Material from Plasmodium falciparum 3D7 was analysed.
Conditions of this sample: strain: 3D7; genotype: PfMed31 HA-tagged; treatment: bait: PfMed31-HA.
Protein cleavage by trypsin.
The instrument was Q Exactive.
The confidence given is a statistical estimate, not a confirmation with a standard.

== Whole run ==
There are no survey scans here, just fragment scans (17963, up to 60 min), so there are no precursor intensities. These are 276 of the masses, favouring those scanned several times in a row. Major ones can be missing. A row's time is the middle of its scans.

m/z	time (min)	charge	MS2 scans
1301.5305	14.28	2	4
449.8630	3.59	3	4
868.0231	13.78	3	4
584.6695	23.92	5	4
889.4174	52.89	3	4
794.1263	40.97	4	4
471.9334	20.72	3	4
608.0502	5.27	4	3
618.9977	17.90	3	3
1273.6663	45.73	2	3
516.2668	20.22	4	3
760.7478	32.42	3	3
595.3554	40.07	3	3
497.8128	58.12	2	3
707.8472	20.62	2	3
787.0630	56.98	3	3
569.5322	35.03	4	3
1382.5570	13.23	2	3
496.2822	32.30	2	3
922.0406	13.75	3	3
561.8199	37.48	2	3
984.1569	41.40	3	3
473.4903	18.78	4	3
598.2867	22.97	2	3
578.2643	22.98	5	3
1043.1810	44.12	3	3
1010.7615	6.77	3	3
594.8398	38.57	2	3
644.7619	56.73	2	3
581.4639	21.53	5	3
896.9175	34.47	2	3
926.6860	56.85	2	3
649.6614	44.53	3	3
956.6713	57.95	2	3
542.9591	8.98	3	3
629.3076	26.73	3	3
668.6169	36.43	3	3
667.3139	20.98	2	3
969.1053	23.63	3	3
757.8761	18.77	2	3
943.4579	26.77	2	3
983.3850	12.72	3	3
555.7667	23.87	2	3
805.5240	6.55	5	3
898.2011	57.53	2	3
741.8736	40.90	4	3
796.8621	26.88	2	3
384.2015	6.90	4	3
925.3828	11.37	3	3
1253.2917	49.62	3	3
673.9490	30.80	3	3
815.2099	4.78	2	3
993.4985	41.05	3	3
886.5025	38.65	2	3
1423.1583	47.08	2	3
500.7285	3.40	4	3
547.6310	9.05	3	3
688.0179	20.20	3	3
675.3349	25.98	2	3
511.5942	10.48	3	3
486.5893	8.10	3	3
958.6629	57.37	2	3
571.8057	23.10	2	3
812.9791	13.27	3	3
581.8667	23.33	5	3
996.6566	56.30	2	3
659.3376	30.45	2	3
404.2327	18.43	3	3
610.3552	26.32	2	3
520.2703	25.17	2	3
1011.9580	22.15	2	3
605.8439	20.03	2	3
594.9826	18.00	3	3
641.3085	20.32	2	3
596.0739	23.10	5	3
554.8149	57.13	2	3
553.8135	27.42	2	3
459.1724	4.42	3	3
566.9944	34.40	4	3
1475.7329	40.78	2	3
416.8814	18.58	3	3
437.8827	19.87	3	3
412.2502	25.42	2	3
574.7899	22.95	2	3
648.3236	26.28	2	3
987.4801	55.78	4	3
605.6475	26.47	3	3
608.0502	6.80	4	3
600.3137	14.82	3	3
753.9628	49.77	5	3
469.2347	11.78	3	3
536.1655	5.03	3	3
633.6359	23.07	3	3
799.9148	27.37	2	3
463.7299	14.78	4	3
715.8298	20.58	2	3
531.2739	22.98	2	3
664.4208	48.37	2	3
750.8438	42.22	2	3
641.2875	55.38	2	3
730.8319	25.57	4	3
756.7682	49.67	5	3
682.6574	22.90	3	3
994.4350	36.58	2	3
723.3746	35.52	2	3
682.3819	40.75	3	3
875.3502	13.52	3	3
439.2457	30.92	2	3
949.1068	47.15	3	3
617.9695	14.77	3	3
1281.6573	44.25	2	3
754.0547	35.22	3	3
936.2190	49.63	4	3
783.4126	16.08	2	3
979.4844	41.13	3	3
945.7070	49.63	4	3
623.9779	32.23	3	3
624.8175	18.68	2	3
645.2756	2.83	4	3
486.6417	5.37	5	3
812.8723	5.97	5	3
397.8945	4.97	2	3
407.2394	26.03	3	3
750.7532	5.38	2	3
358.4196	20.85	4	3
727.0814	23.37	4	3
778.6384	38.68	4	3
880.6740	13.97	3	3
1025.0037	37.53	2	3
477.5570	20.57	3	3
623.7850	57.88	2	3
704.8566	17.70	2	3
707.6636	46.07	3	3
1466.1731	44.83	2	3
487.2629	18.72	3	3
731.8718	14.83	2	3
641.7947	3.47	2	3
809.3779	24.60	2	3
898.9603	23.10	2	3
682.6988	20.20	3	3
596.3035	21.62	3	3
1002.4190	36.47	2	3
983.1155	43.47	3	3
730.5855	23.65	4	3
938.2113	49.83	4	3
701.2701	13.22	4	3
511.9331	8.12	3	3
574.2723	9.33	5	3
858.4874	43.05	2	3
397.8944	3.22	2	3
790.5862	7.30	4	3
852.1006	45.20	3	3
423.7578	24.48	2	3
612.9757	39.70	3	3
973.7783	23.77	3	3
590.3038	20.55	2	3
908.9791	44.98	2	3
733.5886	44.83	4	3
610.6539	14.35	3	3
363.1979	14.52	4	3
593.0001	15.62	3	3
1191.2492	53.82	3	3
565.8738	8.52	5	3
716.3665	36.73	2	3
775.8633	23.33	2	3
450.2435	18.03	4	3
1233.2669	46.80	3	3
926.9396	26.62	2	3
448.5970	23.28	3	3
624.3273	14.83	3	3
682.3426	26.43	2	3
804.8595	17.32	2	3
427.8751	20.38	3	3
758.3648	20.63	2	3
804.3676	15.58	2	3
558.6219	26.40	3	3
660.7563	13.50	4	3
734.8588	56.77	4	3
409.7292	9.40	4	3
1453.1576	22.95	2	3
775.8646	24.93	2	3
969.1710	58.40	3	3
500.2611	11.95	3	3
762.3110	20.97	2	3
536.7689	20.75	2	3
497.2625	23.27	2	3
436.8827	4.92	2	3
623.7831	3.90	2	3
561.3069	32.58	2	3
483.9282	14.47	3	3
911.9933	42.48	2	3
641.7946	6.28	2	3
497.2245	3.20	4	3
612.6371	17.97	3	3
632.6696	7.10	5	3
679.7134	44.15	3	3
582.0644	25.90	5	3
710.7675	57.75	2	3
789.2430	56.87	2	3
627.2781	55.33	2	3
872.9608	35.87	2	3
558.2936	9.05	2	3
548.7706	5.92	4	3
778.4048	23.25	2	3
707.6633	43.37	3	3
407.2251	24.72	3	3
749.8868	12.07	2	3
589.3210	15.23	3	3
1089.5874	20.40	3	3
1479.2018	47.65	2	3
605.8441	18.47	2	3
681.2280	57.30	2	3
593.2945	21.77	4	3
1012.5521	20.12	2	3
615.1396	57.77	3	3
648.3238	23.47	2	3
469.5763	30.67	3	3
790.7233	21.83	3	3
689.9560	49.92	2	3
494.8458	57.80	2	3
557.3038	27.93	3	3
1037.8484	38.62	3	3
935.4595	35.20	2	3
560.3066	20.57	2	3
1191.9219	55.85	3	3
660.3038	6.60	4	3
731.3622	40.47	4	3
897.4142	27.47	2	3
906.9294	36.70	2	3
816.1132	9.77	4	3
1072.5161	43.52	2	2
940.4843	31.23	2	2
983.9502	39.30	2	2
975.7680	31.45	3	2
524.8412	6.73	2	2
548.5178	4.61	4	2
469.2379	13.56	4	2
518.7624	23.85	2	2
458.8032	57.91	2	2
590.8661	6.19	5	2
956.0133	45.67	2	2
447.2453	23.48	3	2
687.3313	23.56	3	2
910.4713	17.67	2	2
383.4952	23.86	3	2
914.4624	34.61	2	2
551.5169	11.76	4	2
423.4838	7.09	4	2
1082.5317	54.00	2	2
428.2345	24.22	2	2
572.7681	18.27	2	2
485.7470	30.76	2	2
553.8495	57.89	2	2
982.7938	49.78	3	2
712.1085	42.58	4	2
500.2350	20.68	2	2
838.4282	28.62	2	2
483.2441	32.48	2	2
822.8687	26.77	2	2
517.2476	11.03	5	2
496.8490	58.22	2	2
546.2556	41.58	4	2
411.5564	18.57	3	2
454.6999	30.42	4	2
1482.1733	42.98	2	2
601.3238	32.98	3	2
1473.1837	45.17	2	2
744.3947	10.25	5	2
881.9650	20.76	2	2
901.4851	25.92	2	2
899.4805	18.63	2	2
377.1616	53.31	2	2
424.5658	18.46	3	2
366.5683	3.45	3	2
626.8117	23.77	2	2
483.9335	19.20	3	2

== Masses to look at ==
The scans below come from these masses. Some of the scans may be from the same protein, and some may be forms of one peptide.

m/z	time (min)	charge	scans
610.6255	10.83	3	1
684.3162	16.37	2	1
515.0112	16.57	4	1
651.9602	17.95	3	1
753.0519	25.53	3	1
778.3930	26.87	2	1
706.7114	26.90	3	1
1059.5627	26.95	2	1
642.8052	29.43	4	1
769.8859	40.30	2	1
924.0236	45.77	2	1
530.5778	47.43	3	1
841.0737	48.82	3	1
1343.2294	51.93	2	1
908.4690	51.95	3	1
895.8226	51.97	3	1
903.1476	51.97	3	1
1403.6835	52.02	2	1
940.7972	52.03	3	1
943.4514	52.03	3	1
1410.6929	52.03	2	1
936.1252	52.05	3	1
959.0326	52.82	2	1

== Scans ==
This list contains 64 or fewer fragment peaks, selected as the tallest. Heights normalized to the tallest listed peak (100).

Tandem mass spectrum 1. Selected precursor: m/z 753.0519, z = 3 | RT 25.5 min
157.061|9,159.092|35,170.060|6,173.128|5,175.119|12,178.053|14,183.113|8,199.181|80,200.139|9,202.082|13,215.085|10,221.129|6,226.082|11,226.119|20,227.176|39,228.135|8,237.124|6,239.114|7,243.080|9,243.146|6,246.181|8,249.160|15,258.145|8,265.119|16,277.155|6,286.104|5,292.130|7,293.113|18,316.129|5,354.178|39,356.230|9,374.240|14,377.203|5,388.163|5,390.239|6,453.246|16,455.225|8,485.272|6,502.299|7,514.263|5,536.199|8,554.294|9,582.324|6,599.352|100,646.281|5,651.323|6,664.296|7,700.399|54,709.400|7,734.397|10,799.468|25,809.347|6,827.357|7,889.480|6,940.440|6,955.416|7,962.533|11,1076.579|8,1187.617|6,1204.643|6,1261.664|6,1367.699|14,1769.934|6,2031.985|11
Plausible peptides:
- ILYENEKYQNYVTPQQVK: near certain
From: Ribosome biogenesis protein BRX1, putative (PF3D7_0729400, Q8IBG5)
Labelled peaks: y2 (246.181) | y3 (374.240) | y4 (502.299) | y5 (599.352) | y6 (700.399) | y7 (799.468) | y8 (962.533) | y9 (1076.579) | y10 (1204.643) | y11 (1367.699) | b2 (227.176) | b3 (390.239) | y3-H2O (356.230) | y4-NH3 (485.272) | y5-NH3 (582.324) | y10-NH3 (1187.617) | a2 (199.181) | QV-CO internal (200.139) | PQ internal (226.119) | QV internal (228.135) | LY-CO internal (249.160) | EK internal (258.145) | YE-CO internal (265.119) | LY internal (277.155) | YQ internal (292.130) | YE internal (293.113) | PQQ internal (354.178) | PQQV internal (453.246) | TPQQ internal (455.225) | YENE internal (536.199)

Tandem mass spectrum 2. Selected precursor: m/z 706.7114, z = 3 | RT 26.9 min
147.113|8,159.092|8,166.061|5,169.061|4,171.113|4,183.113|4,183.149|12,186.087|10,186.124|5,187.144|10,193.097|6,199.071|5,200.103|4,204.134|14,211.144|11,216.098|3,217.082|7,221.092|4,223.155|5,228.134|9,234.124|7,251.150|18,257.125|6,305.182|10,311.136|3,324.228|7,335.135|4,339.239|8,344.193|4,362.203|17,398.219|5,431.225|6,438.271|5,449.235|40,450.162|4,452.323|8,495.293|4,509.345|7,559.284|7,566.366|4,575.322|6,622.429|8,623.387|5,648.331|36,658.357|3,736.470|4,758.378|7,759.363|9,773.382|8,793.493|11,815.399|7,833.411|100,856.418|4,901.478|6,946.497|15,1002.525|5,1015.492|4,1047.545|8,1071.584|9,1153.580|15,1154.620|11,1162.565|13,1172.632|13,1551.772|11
Plausible peptides:
- GIKPILNGYDTIGQAQSGTGK: near certain
From: RNA helicase (PF3D7_1468700, Q8IKF0)
Labelled peaks: y1 (147.113) | y2 (204.134) | y3 (305.182) | y4 (362.203) | y5 (449.235) | y7 (648.331) | y9 (833.411) | y10 (946.497) | y11 (1047.545) | y12 (1162.565) | b2 (171.113) | b5 (509.345) | b6 (622.429) | b7 (736.470) | b8 (793.493) | b10 (1071.584) | b11 (1172.632) | y2-H2O (186.124) | y4-H2O (344.193) | y5-H2O (431.225) | y6-H2O (559.284) | y8-H2O (758.378) | y8-NH3 (759.363) | y9-H2O (815.399) | b11-H2O (1154.620) | PI-CO internal (183.149) | GQ internal (186.087) | GY-CO internal (193.097) | DT-H2O internal (199.071) | QA internal (200.103) | PI internal (211.144) | QS internal (216.098) | DT internal (217.082) | GY internal (221.092) | LN internal (228.134) | GQA internal (257.125) | PIL internal (324.228) | NGY internal (335.135) | IKP internal (339.239) | PILN internal (438.271) | NGYD internal (450.162) | IKPI internal (452.323) | PILNG internal (495.293) | PILNGY internal (658.357)

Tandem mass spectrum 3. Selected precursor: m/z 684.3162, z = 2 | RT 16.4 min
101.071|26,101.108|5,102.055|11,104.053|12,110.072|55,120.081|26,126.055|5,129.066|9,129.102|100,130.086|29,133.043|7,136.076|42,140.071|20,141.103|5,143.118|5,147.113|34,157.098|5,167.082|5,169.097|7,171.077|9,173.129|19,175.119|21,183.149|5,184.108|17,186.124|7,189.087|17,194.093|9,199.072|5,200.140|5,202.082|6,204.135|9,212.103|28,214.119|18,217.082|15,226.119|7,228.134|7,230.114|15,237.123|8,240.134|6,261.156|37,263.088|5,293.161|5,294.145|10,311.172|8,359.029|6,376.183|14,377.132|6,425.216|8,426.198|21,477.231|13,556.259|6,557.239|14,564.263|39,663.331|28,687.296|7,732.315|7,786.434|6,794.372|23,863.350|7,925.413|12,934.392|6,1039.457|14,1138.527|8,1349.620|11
Plausible peptides:
- QTVNMMVSTDGGK: near certain
From: Sortilin (PF3D7_1451800, Q8IKV8)
Labelled peaks: y1 (147.113) | y2 (204.135) | y3 (261.156) | y4 (376.183) | y5 (477.231) | y6 (564.263) | y7 (663.331) | y8 (794.372) | y9 (925.413) | y10 (1039.457) | y11 (1138.527) | b2 (230.114) | y1-H2O (129.102) | y1-NH3 (130.086) | y2-H2O (186.124) | b2-H2O (212.103) | b3-H2O (311.172) | b4-H2O (425.216) | b4-NH3 (426.198) | b5-H2O (556.259) | b5-NH3 (557.239) | b6-H2O (687.296) | a1 (101.071) | ST-H2O internal (171.077) | ST internal (189.087) | TD-H2O internal (199.072) | VN internal (214.119) | TD internal (217.082) | MM internal (263.088) | NMM internal (377.132) | Imm-K (101.108) | Imm-M (104.053)

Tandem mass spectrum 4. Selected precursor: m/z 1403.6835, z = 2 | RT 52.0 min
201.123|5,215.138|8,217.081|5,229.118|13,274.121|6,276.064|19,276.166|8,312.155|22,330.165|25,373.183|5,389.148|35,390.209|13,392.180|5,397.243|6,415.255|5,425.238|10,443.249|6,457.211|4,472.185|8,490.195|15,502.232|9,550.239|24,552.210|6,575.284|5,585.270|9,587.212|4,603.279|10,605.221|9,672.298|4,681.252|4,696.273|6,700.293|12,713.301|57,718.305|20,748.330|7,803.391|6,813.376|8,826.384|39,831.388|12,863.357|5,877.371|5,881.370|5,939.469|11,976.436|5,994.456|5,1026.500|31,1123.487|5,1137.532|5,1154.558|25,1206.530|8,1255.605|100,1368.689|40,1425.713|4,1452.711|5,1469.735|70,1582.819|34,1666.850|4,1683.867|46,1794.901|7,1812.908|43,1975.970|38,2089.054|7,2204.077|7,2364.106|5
Plausible peptides:
- LDTLC(cam)DLYETLTITQSIIYC(cam)NTR: near certain
From: RNA helicase (PF3D7_1468700, Q8IKF0)
Labelled peaks: y2 (276.166) | y3 (390.209) | y4 (550.239) | y5 (713.301) | y6 (826.384) | y7 (939.469) | y8 (1026.500) | y9 (1154.558) | y10 (1255.605) | y11 (1368.689) | y12 (1469.735) | y13 (1582.819) | y14 (1683.867) | y15 (1812.908) | y16 (1975.970) | y17 (2089.054) | y18 (2204.077) | y19 (2364.106) | b2 (229.118) | b3 (330.165) | b4 (443.249) | b5 (603.279) | b6 (718.305) | b7 (831.388) | b8 (994.456) | b9 (1123.487) | y3-NH3 (373.183) | y5-NH3 (696.273) | y9-NH3 (1137.532) | y12-NH3 (1452.711) | y14-NH3 (1666.850) | y15-H2O (1794.901) | b3-H2O (312.155) | b4-H2O (425.238) | b5-H2O (585.270) | b6-H2O (700.293) | b7-H2O (813.376) | b8-H2O (976.436) | b10-H2O (1206.530) | a2 (201.123) | a4 (415.255) | a5 (575.284) | a7 (803.391) | TL internal (215.138) | DT internal (217.081) | LC(cam) internal (274.121) | C(cam)D internal (276.064) | LC(cam)D internal (389.148) | DLY internal (392.180) | DTLC(cam) internal (490.195) | LC(cam)DL internal (502.232) | C(cam)DLY internal (552.210)

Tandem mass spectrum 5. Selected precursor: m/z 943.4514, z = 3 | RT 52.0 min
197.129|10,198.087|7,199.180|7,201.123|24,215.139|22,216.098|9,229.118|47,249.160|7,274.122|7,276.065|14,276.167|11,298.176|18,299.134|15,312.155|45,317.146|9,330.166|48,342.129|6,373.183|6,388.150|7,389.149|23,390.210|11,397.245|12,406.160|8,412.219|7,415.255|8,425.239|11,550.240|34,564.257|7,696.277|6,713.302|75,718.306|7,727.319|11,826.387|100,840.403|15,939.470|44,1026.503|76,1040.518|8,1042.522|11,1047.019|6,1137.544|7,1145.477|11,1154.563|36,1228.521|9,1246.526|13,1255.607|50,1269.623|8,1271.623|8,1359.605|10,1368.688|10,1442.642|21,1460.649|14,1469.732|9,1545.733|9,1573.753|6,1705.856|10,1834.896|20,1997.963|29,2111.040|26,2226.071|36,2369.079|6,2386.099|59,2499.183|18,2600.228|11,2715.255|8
Against scan 4, this peptide measures about 21.98 Da heavier. The peaks in common include that scan's y5, y6, y7, y8, y9, y10, y11 and y12. Shifted by that mass: scan 4's b9 to 1145.477, y15 to 1834.896, y16 to 1997.963, y17 to 2111.040, y18 to 2226.071.
Plausible peptides:
- LDTLC(cam)DLYETLTITQSIIYC(cam)NTR and a sodium ion in place of a proton (+21.982 Da), position not fixed by the fragments: very likely
From: RNA helicase (PF3D7_1468700, Q8IKF0)
Labelled peaks: y2 (276.167) | y3 (390.210) | y4 (550.240) | y5 (713.302) | y6 (826.387) | y7 (939.470) | y8 (1026.503) | y9 (1154.563) | y10 (1255.607) | y11 (1368.688) | y12 (1469.732) | y15 (1834.896) | y16 (1997.963) | y17 (2111.040) | y18 (2226.071) | y19 (2386.099) | y20 (2499.183) | y21 (2600.228) | y22 (2715.255) | b2 (229.118) | b3 (330.166) | b6 (718.306) | b9 (1145.477) | b10 (1246.526) | b11 (1359.605) | b12 (1460.649) | b13 (1573.753) | y3-NH3 (373.183) | y5-NH3 (696.277) | y9-NH3 (1137.544) | y17-H2O²⁺ (1047.019) | y19-NH3 (2369.079) | b3-H2O (312.155) | b4-H2O (425.239) | b10-H2O (1228.521) | b12-H2O (1442.642) | a2 (201.123) | TL-H2O internal (197.129) | QS-H2O internal (198.087) | TL internal (215.139) | QS internal (216.098) | LC(cam) internal (274.122) | C(cam)D internal (276.065) | TQS-H2O internal (299.134) | TQS internal (317.146) | LC(cam)D internal (389.149)

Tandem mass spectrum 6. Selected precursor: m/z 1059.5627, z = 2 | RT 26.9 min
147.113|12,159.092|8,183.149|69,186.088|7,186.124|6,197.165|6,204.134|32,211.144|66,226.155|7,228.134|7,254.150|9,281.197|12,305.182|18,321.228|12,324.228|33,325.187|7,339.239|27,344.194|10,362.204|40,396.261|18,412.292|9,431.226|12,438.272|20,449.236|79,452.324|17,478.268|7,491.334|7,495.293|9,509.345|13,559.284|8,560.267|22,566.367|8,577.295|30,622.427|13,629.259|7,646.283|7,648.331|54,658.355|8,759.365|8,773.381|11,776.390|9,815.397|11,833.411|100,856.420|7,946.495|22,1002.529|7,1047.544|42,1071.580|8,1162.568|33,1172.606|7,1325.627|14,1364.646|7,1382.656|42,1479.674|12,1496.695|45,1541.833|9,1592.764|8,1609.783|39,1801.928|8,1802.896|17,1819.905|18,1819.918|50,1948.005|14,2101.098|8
Same neutral mass as scan 2, at another charge and at about the same time. Recurring here: that scan's y3, y4, y5, y7, y9, y10, y11 and y12.
Plausible peptides:
- GIKPILNGYDTIGQAQSGTGK: near certain
From: RNA helicase (PF3D7_1468700, Q8IKF0)
Labelled peaks: y1 (147.113) | y2 (204.134) | y3 (305.182) | y4 (362.204) | y5 (449.236) | y6 (577.295) | y7 (648.331) | y8 (776.390) | y9 (833.411) | y10 (946.495) | y11 (1047.544) | y12 (1162.568) | y13 (1325.627) | y14 (1382.656) | y15 (1496.695) | y16 (1609.783) | y18 (1819.918) | y19 (1948.005) | b4 (396.261) | b5 (509.345) | b6 (622.427) | b10 (1071.580) | b15 (1541.833) | y2-H2O (186.124) | y4-H2O (344.194) | y5-H2O (431.226) | y6-H2O (559.284) | y6-NH3 (560.267) | y8-NH3 (759.365) | y9-H2O (815.397) | y14-H2O (1364.646) | y15-NH3 (1479.674) | y16-NH3 (1592.764) | y18-NH3 (1802.896) | b3-H2O (281.197) | b5-H2O (491.334) | PI-CO internal (183.149) | GQ internal (186.088) | PI internal (211.144) | KP internal (226.155) | LN internal (228.134) | PIL internal (324.228) | IKP internal (339.239) | PILN internal (438.272) | IKPI internal (452.324) | PILNG internal (495.293) | PILNGY internal (658.355)

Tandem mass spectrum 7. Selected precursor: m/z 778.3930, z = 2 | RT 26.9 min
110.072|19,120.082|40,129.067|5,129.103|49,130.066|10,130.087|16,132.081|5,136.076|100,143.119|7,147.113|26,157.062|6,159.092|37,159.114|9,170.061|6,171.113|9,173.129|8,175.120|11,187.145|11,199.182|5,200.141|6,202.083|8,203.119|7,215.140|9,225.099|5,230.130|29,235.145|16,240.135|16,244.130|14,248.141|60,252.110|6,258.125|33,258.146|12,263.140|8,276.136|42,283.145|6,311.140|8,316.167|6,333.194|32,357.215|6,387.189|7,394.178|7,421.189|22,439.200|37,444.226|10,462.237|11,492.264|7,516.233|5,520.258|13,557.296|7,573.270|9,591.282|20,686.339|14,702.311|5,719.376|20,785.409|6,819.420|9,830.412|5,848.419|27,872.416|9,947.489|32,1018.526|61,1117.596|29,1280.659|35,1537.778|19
Plausible peptides:
- QFYVAVEKEEWK: near certain
From: RNA helicase (PF3D7_1468700, Q8IKF0)
Labelled peaks: y1 (147.113) | y2 (333.194) | y3 (462.237) | y4 (591.282) | y5 (719.376) | y6 (848.419) | y7 (947.489) | y8 (1018.526) | y9 (1117.596) | y10 (1280.659) | b2 (276.136) | b3 (439.200) | y1-H2O (129.103) | y1-NH3 (130.087) | y2-NH3 (316.167) | y3-H2O (444.226) | y4-H2O (573.270) | y6-H2O (830.412) | b2-H2O (258.125) | b3-H2O (421.189) | b4-H2O (520.258) | a2 (248.141) | VA-CO internal (143.119) | VA internal (171.113) | YV-CO internal (235.145) | EK-H2O internal (240.135) | EK internal (258.146) | YV internal (263.140) | FY-CO internal (283.145) | FY internal (311.140) | VEK internal (357.215) | EKE internal (387.189) | EKEE internal (516.233) | Imm-F (120.082) | Imm-Y (136.076) | Imm-W (159.092)

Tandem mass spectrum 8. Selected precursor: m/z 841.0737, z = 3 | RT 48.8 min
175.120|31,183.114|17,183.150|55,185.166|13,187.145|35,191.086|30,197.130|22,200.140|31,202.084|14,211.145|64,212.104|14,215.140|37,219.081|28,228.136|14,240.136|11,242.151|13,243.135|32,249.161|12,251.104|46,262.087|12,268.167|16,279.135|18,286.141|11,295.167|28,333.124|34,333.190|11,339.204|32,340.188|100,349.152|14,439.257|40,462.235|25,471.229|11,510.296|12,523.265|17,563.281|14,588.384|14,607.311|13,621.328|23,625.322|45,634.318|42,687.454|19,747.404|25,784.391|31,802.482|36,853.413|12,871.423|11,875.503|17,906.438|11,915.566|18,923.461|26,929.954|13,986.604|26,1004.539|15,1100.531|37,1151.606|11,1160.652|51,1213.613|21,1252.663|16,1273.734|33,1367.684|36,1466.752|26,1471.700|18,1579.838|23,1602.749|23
Plausible peptides:
- KIESYYSTQIEEMPLEVADYL: very likely
From: RNA helicase (PF3D7_1468700, Q8IKF0)
Labelled peaks: y2 (295.167) | b5 (621.328) | b6 (784.391) | b7 (871.423) | b9 (1100.531) | b10 (1213.613) | b10²⁺ (607.311) | b12 (1471.700) | b13 (1602.749) | b7-H2O (853.413)
Probably co-isolated: SMNIM(ox)NSFLVDTFEKIATEASR (3+, m/z 840.74): y1 (175.120) | b2 (219.081) | b3 (333.124) | y3 (333.190) | y4 (462.235) | y5 (563.281) | y6 (634.318) | y7 (747.404) | y8 (875.503) | y9 (1004.539) | y10 (1151.606) | y11 (1252.663) | y12 (1367.684) | y13 (1466.752) | y14 (1579.838)

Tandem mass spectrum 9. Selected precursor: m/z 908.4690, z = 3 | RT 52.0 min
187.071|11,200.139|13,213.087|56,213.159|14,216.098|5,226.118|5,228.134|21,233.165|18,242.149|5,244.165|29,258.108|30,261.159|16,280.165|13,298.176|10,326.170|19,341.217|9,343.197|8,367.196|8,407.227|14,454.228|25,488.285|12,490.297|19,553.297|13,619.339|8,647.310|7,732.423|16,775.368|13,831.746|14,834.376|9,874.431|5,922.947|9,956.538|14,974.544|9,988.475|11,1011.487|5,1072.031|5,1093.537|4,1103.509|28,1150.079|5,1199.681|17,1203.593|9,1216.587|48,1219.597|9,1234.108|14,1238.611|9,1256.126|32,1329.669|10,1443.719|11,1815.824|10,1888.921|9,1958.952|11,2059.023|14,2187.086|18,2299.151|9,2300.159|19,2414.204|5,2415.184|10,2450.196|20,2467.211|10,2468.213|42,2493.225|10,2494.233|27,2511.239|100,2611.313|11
Plausible peptides: unknown

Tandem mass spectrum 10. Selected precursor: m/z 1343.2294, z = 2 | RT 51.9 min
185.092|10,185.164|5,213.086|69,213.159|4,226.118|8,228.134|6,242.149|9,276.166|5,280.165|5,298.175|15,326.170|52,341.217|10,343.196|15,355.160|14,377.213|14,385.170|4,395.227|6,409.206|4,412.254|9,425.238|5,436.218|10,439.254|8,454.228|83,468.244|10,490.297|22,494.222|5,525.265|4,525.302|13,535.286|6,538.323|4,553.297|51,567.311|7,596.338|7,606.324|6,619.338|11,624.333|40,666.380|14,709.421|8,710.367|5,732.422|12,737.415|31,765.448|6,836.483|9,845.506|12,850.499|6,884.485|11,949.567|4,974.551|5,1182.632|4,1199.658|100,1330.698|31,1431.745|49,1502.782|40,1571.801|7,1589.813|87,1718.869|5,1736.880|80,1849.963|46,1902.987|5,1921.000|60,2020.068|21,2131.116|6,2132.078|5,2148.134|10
Plausible peptides:
- LVPDIQVALFSATMPQEILELTTR: near certain
From: RNA helicase (PF3D7_1468700, Q8IKF0)
Labelled peaks: y2 (276.166) | y3 (377.213) | y4 (490.297) | y5 (619.338) | y6 (732.422) | y7 (845.506) | y8 (974.551) | y10 (1199.658) | y11 (1330.698) | y12 (1431.745) | y13 (1502.782) | y14 (1589.813) | y15 (1736.880) | y16 (1849.963) | y17 (1921.000) | y18 (2020.068) | y19 (2148.134) | b2 (213.159) | b4 (425.238) | b5 (538.323) | b6 (666.380) | b7 (765.448) | b8 (836.483) | b9 (949.567) | y10-NH3 (1182.632) | y14-H2O (1571.801) | y15-H2O (1718.869) | y17-H2O (1902.987) | y19-NH3 (2131.116) | a2 (185.164) | PD-CO internal (185.092) | PD internal (213.086) | PQ internal (226.118) | QV internal (228.134) | IQ internal (242.149) | PDI internal (326.170) | IQV internal (341.217) | PQE internal (355.160) | IQVA internal (412.254) | PDIQ internal (454.228) | PQEI internal (468.244) | PDIQV internal (553.297) | PDIQVA internal (624.333) | PQEILE internal (710.367)

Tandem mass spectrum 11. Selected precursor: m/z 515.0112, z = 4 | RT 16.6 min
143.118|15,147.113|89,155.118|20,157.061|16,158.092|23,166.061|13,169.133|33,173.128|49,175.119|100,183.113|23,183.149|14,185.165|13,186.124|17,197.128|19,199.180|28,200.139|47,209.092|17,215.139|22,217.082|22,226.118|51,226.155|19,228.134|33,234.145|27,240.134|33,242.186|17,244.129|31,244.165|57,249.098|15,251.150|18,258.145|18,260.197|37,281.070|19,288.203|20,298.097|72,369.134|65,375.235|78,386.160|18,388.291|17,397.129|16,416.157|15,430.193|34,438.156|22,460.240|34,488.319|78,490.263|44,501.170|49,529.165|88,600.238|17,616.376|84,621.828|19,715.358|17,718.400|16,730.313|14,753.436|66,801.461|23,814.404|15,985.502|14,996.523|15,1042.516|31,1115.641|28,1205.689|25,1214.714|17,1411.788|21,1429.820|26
Plausible peptides:
- C(cam)HAC(cam)VGGTVVREDIDKLK: near certain
From: RNA helicase (PF3D7_1468700, Q8IKF0)
Labelled peaks: y1 (147.113) | y2 (260.197) | y3 (388.291) | y9 (1115.641) | y10 (1214.714) | b2 (298.097) | b3 (369.134) | b4 (529.165) | y2-H2O (242.186) | y13-H2O (1411.788) | a4 (501.170) | GTV-H2O internal (240.134) | GTV internal (258.145)

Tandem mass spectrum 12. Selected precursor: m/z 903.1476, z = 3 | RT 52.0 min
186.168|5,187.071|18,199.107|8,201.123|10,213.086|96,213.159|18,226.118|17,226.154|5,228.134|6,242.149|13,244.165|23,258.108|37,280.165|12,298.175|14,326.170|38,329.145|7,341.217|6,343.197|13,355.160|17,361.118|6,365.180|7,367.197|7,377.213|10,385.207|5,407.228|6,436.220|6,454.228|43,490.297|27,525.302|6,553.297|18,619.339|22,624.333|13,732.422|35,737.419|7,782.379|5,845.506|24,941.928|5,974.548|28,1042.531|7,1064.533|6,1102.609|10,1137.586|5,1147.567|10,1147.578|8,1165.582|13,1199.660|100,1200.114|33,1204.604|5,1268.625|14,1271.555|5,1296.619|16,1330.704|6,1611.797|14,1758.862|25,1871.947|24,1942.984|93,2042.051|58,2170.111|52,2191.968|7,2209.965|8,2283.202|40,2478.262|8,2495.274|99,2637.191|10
Plausible peptides: none found

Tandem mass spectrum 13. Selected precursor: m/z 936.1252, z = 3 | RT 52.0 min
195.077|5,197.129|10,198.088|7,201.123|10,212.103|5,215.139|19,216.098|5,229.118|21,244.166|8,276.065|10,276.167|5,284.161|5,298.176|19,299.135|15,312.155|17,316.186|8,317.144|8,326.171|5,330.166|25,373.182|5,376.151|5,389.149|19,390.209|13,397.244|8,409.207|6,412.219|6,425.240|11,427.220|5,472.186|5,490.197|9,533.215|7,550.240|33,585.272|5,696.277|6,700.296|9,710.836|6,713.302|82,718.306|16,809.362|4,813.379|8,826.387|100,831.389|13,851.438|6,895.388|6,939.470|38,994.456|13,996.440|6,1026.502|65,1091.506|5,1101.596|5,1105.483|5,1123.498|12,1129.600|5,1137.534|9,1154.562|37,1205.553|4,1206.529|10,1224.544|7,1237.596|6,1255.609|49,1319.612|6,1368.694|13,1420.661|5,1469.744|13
The same neutral mass as scan 4, at another charge and at about the same time. The peaks in common include scan 4's y5, y6, y7, y8, y9, y10, y11 and y12.
Plausible peptides:
- LDTLC(cam)DLYETLTITQSIIYC(cam)NTR: near certain
From: RNA helicase (PF3D7_1468700, Q8IKF0)
Labelled peaks: y2 (276.167) | y3 (390.209) | y4 (550.240) | y5 (713.302) | y6 (826.387) | y7 (939.470) | y8 (1026.502) | y9 (1154.562) | y10 (1255.609) | y11 (1368.694) | y12 (1469.744) | b2 (229.118) | b3 (330.166) | b6 (718.306) | b7 (831.389) | b8 (994.456) | b9 (1123.498) | b10 (1224.544) | y3-NH3 (373.182) | y4-NH3 (533.215) | y5-NH3 (696.277) | y6-NH3 (809.362) | y9-NH3 (1137.534) | y10-H2O (1237.596) | b3-H2O (312.155) | b4-H2O (425.240) | b5-H2O (585.272) | b6-H2O (700.296) | b7-H2O (813.379) | b9-H2O (1105.483) | b10-H2O (1206.529) | b11-H2O (1319.612) | b12-H2O (1420.661) | a2 (201.123) | TL-H2O internal (197.129) | QS-H2O internal (198.088) | TL internal (215.139) | QS internal (216.098) | C(cam)D internal (276.065) | TLT-H2O internal (298.176) | TQS-H2O internal (299.135) | TLT internal (316.186) | TQS internal (317.144) | LC(cam)D internal (389.149) | DTLC(cam) internal (490.197)

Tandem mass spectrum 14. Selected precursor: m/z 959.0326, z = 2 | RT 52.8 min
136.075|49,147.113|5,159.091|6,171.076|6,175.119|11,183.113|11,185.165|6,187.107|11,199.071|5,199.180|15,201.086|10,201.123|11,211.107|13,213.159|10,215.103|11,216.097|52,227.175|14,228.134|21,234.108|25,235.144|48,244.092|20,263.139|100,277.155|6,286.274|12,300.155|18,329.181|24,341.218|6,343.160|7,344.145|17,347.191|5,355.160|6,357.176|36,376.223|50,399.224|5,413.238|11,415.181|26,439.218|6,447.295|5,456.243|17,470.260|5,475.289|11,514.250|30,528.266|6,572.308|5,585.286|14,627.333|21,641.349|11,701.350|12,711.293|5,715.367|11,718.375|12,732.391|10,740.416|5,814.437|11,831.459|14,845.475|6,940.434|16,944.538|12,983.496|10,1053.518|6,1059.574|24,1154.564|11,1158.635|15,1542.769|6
Plausible peptides:
- VYLVNELIDVEAVILNT: near certain
From: DNA replication ATP-dependent helicase/nuclease DNA2, putative (PF3D7_1106700, Q8IIT6)
Labelled peaks: y2 (234.108) | y3 (347.191) | b2 (263.139) | b3 (376.223) | b4 (475.289) | b6 (718.375) | b7 (831.459) | b8 (944.538) | b9 (1059.574) | b10 (1158.635) | y2-H2O (216.097) | y3-H2O (329.181) | b5-NH3 (572.308) | b6-NH3 (701.350) | b7-NH3 (814.437) | a2 (235.144) | a4 (447.295) | LV-CO internal (185.165) | DV-CO internal (187.107) | LI-CO internal (199.180) | EA internal (201.086) | LV internal (213.159) | DV internal (215.103) | LI internal (227.175) | LN internal (228.134) | NE internal (244.092) | YL internal (277.155) | VEA internal (300.155) | ILN internal (341.218) | VNE internal (343.160) | DVE internal (344.145) | NEL internal (357.176) | VEAV internal (399.224) | EAVI internal (413.238) | DVEA internal (415.181) | LVNE internal (456.243) | NELI internal (470.260) | Imm-Y (136.075)

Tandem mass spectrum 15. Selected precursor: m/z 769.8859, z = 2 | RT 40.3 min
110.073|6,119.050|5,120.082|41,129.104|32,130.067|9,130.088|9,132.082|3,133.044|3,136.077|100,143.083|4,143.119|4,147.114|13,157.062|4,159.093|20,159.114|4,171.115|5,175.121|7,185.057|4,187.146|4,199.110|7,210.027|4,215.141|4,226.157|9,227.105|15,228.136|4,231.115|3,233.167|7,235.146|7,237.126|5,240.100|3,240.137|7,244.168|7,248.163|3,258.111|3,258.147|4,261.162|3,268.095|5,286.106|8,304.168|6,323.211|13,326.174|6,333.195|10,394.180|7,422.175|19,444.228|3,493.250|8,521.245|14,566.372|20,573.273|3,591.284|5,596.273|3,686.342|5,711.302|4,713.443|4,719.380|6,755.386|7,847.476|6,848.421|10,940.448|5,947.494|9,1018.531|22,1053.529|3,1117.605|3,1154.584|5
Compared with scan 7, this peptide measures about 17.01 Da lighter. Recurring here: scan 7's y1, y2, y4, y5, y6, y7, y8 and y9. Shifted by that mass: that scan's b3 to 422.175.
Plausible peptides:
- (pyro)-QFYVAVEKEEWK: very likely
From: RNA helicase (PF3D7_1468700, Q8IKF0)
Labelled peaks: y1 (147.114) | y2 (333.195) | y4 (591.284) | y5 (719.380) | y6 (848.421) | y7 (947.494) | y8 (1018.531) | y9 (1117.605) | b3 (422.175) | b4 (521.245) | y1-H2O (129.104) | y1-NH3 (130.088) | y3-H2O (444.228) | y4-H2O (573.273) | a2 (231.115) | a3 (394.180) | a4 (493.250) | VA-CO internal (143.119) | VA internal (171.115) | EK-H2O internal (240.137) | EK internal (258.147) | Imm-F (120.082) | Imm-Y (136.077) | Imm-W (159.093)

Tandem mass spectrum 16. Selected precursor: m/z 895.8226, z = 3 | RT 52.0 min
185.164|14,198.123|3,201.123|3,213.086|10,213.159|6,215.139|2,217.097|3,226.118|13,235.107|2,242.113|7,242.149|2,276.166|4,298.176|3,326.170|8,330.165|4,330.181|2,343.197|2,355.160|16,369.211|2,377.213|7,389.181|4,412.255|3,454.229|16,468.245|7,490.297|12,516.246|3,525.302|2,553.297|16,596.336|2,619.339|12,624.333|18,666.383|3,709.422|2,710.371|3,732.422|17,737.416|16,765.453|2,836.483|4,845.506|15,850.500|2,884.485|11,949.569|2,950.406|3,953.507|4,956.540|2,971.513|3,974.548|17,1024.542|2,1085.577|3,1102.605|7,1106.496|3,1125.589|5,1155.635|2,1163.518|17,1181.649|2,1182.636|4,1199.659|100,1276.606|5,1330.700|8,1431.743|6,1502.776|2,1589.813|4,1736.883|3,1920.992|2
The same neutral mass as scan 10, in a different charge state and at about the same time. Recurring here: that scan's y8, y10, y11, y12, y13, y14, y15 and y17.
Plausible peptides:
- LVPDIQVALFSATMPQEILELTTR: near certain
From: RNA helicase (PF3D7_1468700, Q8IKF0)
Labelled peaks: y2 (276.166) | y3 (377.213) | y4 (490.297) | y5 (619.339) | y6 (732.422) | y7 (845.506) | y8 (974.548) | y9 (1102.605) | y10 (1199.659) | y11 (1330.700) | y12 (1431.743) | y13 (1502.776) | y14 (1589.813) | y15 (1736.883) | y17 (1920.992) | b2 (213.159) | b6 (666.383) | b7 (765.453) | b8 (836.483) | b9 (949.569) | y8-H2O (956.540) | y9-NH3 (1085.577) | y10-H2O (1181.649) | y10-NH3 (1182.636) | a2 (185.164) | PQ-CO internal (198.123) | PD internal (213.086) | LT internal (215.139) | FS-H2O internal (217.097) | PQ internal (226.118) | FS internal (235.107) | IQ internal (242.149) | PDI internal (326.170) | PQE internal (355.160) | IQVA internal (412.255) | PDIQ internal (454.229) | PQEI internal (468.245) | PDIQV internal (553.297) | PDIQVA internal (624.333) | PQEILE internal (710.371)

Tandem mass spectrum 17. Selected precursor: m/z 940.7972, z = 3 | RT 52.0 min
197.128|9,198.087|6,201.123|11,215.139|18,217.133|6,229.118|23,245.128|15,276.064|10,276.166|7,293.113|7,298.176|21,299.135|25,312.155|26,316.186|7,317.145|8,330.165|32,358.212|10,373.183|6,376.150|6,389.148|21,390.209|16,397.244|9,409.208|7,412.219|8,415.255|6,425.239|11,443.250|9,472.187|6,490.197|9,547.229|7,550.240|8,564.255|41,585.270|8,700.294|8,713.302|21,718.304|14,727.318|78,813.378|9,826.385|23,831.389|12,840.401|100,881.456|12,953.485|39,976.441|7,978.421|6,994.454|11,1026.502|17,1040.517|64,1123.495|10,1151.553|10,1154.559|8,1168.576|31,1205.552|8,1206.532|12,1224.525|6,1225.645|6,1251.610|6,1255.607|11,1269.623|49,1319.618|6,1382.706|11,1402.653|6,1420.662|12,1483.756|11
Relative to scan 13, this peptide measures about 14.02 Da heavier. The peaks in common include scan 13's b2, b3, b6, b7, b8, b9, y2 and y3. Moved by the same mass: scan 13's y4 to 564.255, y5 to 727.318, y6 to 840.401, y7 to 953.485, y8 to 1040.517.
Plausible peptides:
- LDTLC(cam)DLYETLTITQSIIYC(pam)NTR: very likely
From: RNA helicase (PF3D7_1468700, Q8IKF0)
Labelled peaks: y2 (276.166) | y3 (390.209) | y4 (564.255) | y5 (727.318) | y6 (840.401) | y7 (953.485) | y8 (1040.517) | y9 (1168.576) | y10 (1269.623) | y11 (1382.706) | y12 (1483.756) | b2 (229.118) | b3 (330.165) | b4 (443.250) | b6 (718.304) | b7 (831.389) | b8 (994.454) | b9 (1123.495) | y3-NH3 (373.183) | y4-NH3 (547.229) | y9-NH3 (1151.553) | y10-H2O (1251.610) | b3-H2O (312.155) | b4-H2O (425.239) | b5-H2O (585.270) | b6-H2O (700.294) | b7-H2O (813.378) | b8-H2O (976.441) | b10-H2O (1206.532) | b11-H2O (1319.618) | b12-H2O (1420.662) | a2 (201.123) | a4 (415.255) | TL-H2O internal (197.128) | TL internal (215.139) | C(cam)D internal (276.064) | YE internal (293.113) | TLT-H2O internal (298.176) | TQS-H2O internal (299.135) | TLT internal (316.186) | TQS internal (317.145) | LC(cam)D internal (389.148) | DTLC(cam) internal (490.197)

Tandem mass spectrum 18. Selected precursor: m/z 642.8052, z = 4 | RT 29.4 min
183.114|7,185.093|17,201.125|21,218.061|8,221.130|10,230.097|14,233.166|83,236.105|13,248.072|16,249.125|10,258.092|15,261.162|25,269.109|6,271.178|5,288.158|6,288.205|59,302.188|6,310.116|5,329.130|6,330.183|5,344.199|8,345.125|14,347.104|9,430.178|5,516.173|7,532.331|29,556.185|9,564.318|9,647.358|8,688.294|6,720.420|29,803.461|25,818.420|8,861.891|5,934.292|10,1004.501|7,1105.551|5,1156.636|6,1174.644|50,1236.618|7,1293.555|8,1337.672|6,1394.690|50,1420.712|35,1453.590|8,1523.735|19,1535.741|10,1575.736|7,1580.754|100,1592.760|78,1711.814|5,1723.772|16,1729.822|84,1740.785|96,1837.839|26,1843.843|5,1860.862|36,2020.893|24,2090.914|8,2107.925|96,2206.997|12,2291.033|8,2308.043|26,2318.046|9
Plausible peptides:
- LFTVSC(cam)MHGDMDQKDRDLIMR: very likely
From: RNA helicase (PF3D7_1468700, Q8IKF0)
Labelled peaks: y4 (532.331) | y5 (647.358) | y6 (803.461) | y9 (1174.644) | y11 (1420.712) | y12 (1535.741) | y13 (1592.760) | y14 (1729.822) | y15 (1860.862) | y16 (2020.893) | y17 (2107.925) | y18 (2206.997) | y19 (2308.043) | b2 (261.162) | y9-H2O (1156.636) | y13-NH3 (1575.736) | y14-H2O (1711.814) | y15-NH3 (1843.843) | y17-NH3 (2090.914) | y19-NH3 (2291.033) | b3-H2O (344.199) | a2 (233.166) | TV-H2O internal (183.114) | TV internal (201.125) | FT-CO internal (221.130) | SC(cam) internal (248.072) | FT internal (249.125) | MH internal (269.109) | TVS internal (288.158) | HGD internal (310.116) | SC(cam)MH internal (516.173)
Probably co-isolated: SPC(cam)GEGTNTWDRFELR (3+, m/z 642.30): b2 (185.093) | y2 (288.205) | b3 (345.125) | y4 (564.318) | y5 (720.420) | y9 (1236.618) | y10 (1337.672) | y11 (1394.690) | y12 (1523.735) | y13 (1580.754) | y14 (1740.785) | y15 (1837.839)

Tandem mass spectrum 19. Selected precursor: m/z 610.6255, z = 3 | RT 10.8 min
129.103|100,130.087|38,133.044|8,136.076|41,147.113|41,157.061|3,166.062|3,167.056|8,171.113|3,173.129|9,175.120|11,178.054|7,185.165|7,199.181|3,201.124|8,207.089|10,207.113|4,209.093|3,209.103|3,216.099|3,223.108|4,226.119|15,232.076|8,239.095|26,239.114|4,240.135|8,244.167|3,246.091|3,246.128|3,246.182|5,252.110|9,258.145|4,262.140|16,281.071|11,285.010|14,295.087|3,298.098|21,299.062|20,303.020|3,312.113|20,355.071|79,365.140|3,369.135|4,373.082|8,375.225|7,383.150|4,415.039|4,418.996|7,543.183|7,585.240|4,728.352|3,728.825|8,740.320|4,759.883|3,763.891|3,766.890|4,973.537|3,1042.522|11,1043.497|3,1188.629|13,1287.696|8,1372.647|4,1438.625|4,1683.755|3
Compared with scan 11, this peptide measures about 227.16 Da lighter. Shared peaks include that scan's b2, b3 and y1.
Plausible peptides:
- C(cam)HAC(pam)VGGTVVREDIDK: very likely
From: RNA helicase (PF3D7_1468700, Q8IKF0)
Labelled peaks: y1 (147.113) | y2 (262.140) | y3 (375.225) | y8 (973.537) | y11 (1188.629) | y12 (1287.696) | y14²⁺ (766.890) | b2 (298.098) | b3 (369.135) | b4 (543.183) | b15 (1683.755) | y1-H2O (129.103) | y1-NH3 (130.087) | b13-NH3 (1438.625) | a1 (133.044) | GGT internal (216.099) | GTV-H2O internal (240.135) | GTV internal (258.145) | HAC(pam) internal (383.150)

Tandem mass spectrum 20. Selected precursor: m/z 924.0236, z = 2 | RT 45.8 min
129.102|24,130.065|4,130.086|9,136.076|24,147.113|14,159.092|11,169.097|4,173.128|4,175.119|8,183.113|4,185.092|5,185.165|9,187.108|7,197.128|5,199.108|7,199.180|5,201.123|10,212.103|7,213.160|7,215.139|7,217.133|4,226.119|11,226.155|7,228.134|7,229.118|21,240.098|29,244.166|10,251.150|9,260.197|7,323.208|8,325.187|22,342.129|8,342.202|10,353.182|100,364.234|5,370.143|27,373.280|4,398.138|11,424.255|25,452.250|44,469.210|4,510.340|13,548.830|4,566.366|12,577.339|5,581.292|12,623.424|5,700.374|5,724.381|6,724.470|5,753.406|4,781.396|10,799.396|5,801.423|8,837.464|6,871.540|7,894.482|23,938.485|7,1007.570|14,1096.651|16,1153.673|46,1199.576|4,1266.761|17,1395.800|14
Plausible peptides:
- (pyro)-QQLVEIGPQFTLHIIK: near certain
From: Ribosome biogenesis protein BRX1, putative (PF3D7_0729400, Q8IBG5)
Labelled peaks: y1 (147.113) | y2 (260.197) | y3 (373.280) | y4 (510.340) | y5 (623.424) | y6 (724.470) | y7 (871.540) | y9 (1096.651) | y9²⁺ (548.830) | y10 (1153.673) | y10²⁺ (577.339) | y11 (1266.761) | y12 (1395.800) | b2 (240.098) | b3 (353.182) | b4 (452.250) | b5 (581.292) | y1-H2O (129.102) | y1-NH3 (130.086) | a2 (212.103) | a3 (325.187) | a4 (424.255) | LV-CO internal (185.165) | TL-H2O internal (197.128) | VE-CO internal (201.123) | LV internal (213.160) | TL internal (215.139) | PQ internal (226.119) | VE internal (229.118) | LH internal (251.150) | LVE internal (342.202) | LHI internal (364.234) | PQFTLH internal (724.381)

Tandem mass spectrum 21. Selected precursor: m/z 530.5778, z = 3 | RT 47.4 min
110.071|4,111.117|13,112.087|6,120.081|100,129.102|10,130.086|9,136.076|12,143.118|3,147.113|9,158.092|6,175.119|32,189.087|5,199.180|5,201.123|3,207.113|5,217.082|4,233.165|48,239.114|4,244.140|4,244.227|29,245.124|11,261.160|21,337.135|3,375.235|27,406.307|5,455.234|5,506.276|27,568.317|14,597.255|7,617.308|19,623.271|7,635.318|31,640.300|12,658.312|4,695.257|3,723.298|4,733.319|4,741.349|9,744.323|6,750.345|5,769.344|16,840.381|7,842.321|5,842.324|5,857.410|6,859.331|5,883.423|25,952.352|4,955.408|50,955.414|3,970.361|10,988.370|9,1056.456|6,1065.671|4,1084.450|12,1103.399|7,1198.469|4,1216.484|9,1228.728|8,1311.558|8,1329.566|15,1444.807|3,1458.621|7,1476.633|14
Plausible peptides:
- LFILDEADEMLSR with a calcium ion in place of two protons (+37.947 Da); the site is not settled: very likely
From: RNA helicase (PF3D7_1468700, Q8IKF0)
Labelled peaks: y1 (175.119) | y3 (375.235) | y4 (506.276) | y5 (635.318) | y6 (750.345) | y8 (988.370) | y9 (1103.399) | y10 (1216.484) | y11 (1329.566) | y12 (1476.633) | b2 (261.160) | b6 (769.344) | b7 (840.381) | b8 (955.408) | b9 (1084.450) | y1-NH3 (158.092) | y2-H2O (244.140) | y2-NH3 (245.124) | y5-H2O (617.308) | y6-NH3 (733.319) | y8-H2O (970.361) | y10-H2O (1198.469) | y11-H2O (1311.558) | y12-H2O (1458.621) | a2 (233.165) | a6 (741.349) | a9 (1056.456) | LS internal (201.123) | Imm-R-NH3 (112.087) | Imm-F (120.081)

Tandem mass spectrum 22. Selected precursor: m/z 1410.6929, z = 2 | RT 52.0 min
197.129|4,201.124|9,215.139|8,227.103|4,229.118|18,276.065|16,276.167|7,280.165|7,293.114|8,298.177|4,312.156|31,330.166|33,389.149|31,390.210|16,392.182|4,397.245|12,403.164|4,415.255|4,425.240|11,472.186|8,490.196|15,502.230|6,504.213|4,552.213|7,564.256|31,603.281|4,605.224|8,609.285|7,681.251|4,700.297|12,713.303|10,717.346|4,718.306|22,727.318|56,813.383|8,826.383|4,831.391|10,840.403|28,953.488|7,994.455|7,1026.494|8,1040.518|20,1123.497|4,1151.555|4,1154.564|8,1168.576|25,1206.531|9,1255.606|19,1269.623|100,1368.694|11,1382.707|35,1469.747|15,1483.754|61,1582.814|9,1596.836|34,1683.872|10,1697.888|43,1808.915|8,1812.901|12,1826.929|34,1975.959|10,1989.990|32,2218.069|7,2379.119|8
Same neutral mass as scan 17, at another charge and at about the same time. Shared peaks include that scan's y5, y6, y7, y8, y9, y10, y11 and y12.
Plausible peptides:
- LDTLC(cam)DLYETLTITQSIIYC(pam)NTR: very likely
From: RNA helicase (PF3D7_1468700, Q8IKF0)
Labelled peaks: y2 (276.167) | y3 (390.210) | y4 (564.256) | y5 (727.318) | y6 (840.403) | y7 (953.488) | y8 (1040.518) | y9 (1168.576) | y10 (1269.623) | y11 (1382.707) | y12 (1483.754) | y13 (1596.836) | y14 (1697.888) | y15 (1826.929) | y16 (1989.990) | b2 (229.118) | b3 (330.166) | b5 (603.281) | b6 (718.306) | b7 (831.391) | b8 (994.455) | b9 (1123.497) | y9-NH3 (1151.555) | y15-H2O (1808.915) | b3-H2O (312.156) | b4-H2O (425.240) | b6-H2O (700.297) | b7-H2O (813.383) | b10-H2O (1206.531) | a2 (201.124) | TL-H2O internal (197.129) | TL internal (215.139) | C(cam)D internal (276.065) | YE internal (293.114) | LC(cam)D internal (389.149) | DLY internal (392.182) | DTLC(cam) internal (490.196) | LC(cam)DL internal (502.230) | C(cam)DLY internal (552.213)

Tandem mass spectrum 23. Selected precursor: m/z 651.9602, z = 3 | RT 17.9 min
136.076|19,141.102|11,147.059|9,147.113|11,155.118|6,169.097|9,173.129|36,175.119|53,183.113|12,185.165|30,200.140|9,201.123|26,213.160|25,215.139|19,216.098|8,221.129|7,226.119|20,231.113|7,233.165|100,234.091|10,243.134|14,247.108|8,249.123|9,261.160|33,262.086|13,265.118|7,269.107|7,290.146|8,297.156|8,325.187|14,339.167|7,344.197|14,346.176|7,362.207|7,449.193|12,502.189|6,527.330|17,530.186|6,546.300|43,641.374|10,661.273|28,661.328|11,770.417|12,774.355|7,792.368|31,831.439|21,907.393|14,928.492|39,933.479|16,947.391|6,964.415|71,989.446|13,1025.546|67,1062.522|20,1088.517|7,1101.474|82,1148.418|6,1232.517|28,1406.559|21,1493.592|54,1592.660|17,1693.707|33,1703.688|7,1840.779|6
Compared with scan 18, the neutral mass is about 614.33 Da lighter. The peaks in common include that scan's b2. Moved by the same mass: scan 18's y16 to 1406.559 (y11 here), y17 to 1493.592 (y12 here), y18 to 1592.660 (y13 here), y19 to 1693.707 (y14 here).
Plausible peptides:
- LFTVSC(pam)MHGDMDQKDR: very likely
From: RNA helicase (PF3D7_1468700, Q8IKF0)
Labelled peaks: y1 (175.119) | y2 (290.146) | y4 (546.300) | y5 (661.328) | y6 (792.368) | y7 (907.393) | y8 (964.415) | y9 (1101.474) | y10 (1232.517) | y11 (1406.559) | y12 (1493.592) | y13 (1592.660) | y14 (1693.707) | y15 (1840.779) | b2 (261.160) | b3 (362.207) | y6-H2O (774.355) | y8-NH3 (947.391) | b3-H2O (344.197) | a2 (233.165) | TV-CO internal (173.129) | TV-H2O internal (183.113) | TV internal (201.123) | FT-CO internal (221.129) | FT-H2O internal (231.113) | SC(pam)-CO internal (234.091) | FT internal (249.123) | SC(pam) internal (262.086) | MH internal (269.107) | SC(pam)MH internal (530.186)

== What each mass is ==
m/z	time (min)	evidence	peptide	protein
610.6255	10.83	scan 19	C(cam)HAC(pam)VGGTVVREDIDK	RNA helicase (Q8IKF0)
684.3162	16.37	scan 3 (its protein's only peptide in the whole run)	QTVNMMVSTDGGK	Sortilin (Q8IKV8) (rests on one peptide)
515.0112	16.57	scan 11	C(cam)HAC(cam)VGGTVVREDIDKLK	RNA helicase (Q8IKF0)
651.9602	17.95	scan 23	LFTVSC(pam)MHGDMDQKDR	RNA helicase (Q8IKF0)
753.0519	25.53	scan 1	ILYENEKYQNYVTPQQVK	Ribosome biogenesis protein BRX1, putative (Q8IBG5)
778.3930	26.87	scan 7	QFYVAVEKEEWK	RNA helicase (Q8IKF0)
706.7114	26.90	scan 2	GIKPILNGYDTIGQAQSGTGK	RNA helicase (Q8IKF0)
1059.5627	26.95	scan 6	GIKPILNGYDTIGQAQSGTGK	RNA helicase (Q8IKF0)
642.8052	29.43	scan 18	LFTVSC(cam)MHGDMDQKDRDLIMR	RNA helicase (Q8IKF0)
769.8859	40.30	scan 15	(pyro)-QFYVAVEKEEWK	RNA helicase (Q8IKF0)
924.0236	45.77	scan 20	(pyro)-QQLVEIGPQFTLHIIK	Ribosome biogenesis protein BRX1, putative (Q8IBG5)
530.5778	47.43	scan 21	LFILDEADEMLSR and a calcium ion in place of two protons (+37.947 Da), position not fixed by the fragments	RNA helicase (Q8IKF0)
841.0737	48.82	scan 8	KIESYYSTQIEEMPLEVADYL	RNA helicase (Q8IKF0)
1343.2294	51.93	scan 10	LVPDIQVALFSATMPQEILELTTR	RNA helicase (Q8IKF0)
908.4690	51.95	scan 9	unknown	-
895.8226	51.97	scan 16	LVPDIQVALFSATMPQEILELTTR	RNA helicase (Q8IKF0)
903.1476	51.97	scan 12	unknown	-
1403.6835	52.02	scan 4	LDTLC(cam)DLYETLTITQSIIYC(cam)NTR	RNA helicase (Q8IKF0)
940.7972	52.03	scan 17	LDTLC(cam)DLYETLTITQSIIYC(pam)NTR	RNA helicase (Q8IKF0)
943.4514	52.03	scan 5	LDTLC(cam)DLYETLTITQSIIYC(cam)NTR and a sodium ion in place of a proton (+21.982 Da), position not fixed by the fragments	RNA helicase (Q8IKF0)
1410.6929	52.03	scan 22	LDTLC(cam)DLYETLTITQSIIYC(pam)NTR	RNA helicase (Q8IKF0)
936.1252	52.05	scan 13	LDTLC(cam)DLYETLTITQSIIYC(cam)NTR	RNA helicase (Q8IKF0)
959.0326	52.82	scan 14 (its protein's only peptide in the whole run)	VYLVNELIDVEAVILNT	DNA replication ATP-dependent helicase/nuclease DNA2, putative (Q8IIT6) (rests on one peptide)

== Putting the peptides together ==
- Scans 1 and 20: 2 peptides of Ribosome biogenesis protein BRX1, putative (PF3D7_0729400, Q8IBG5). These scans cover residues 339-354 and 364-381 of its 416 residues.
- Scans 2, 4, 5, 6, 7, 8, 10, 11, 13, 15, 16, 17, 18, 19, 21, 22 and 23: 10 peptides of RNA helicase (PF3D7_1468700, Q8IKF0). These scans cover residues 53-73, 122-139, 168-180, 193-216, 238-272, 286-306 and 378-398 of its 398 residues.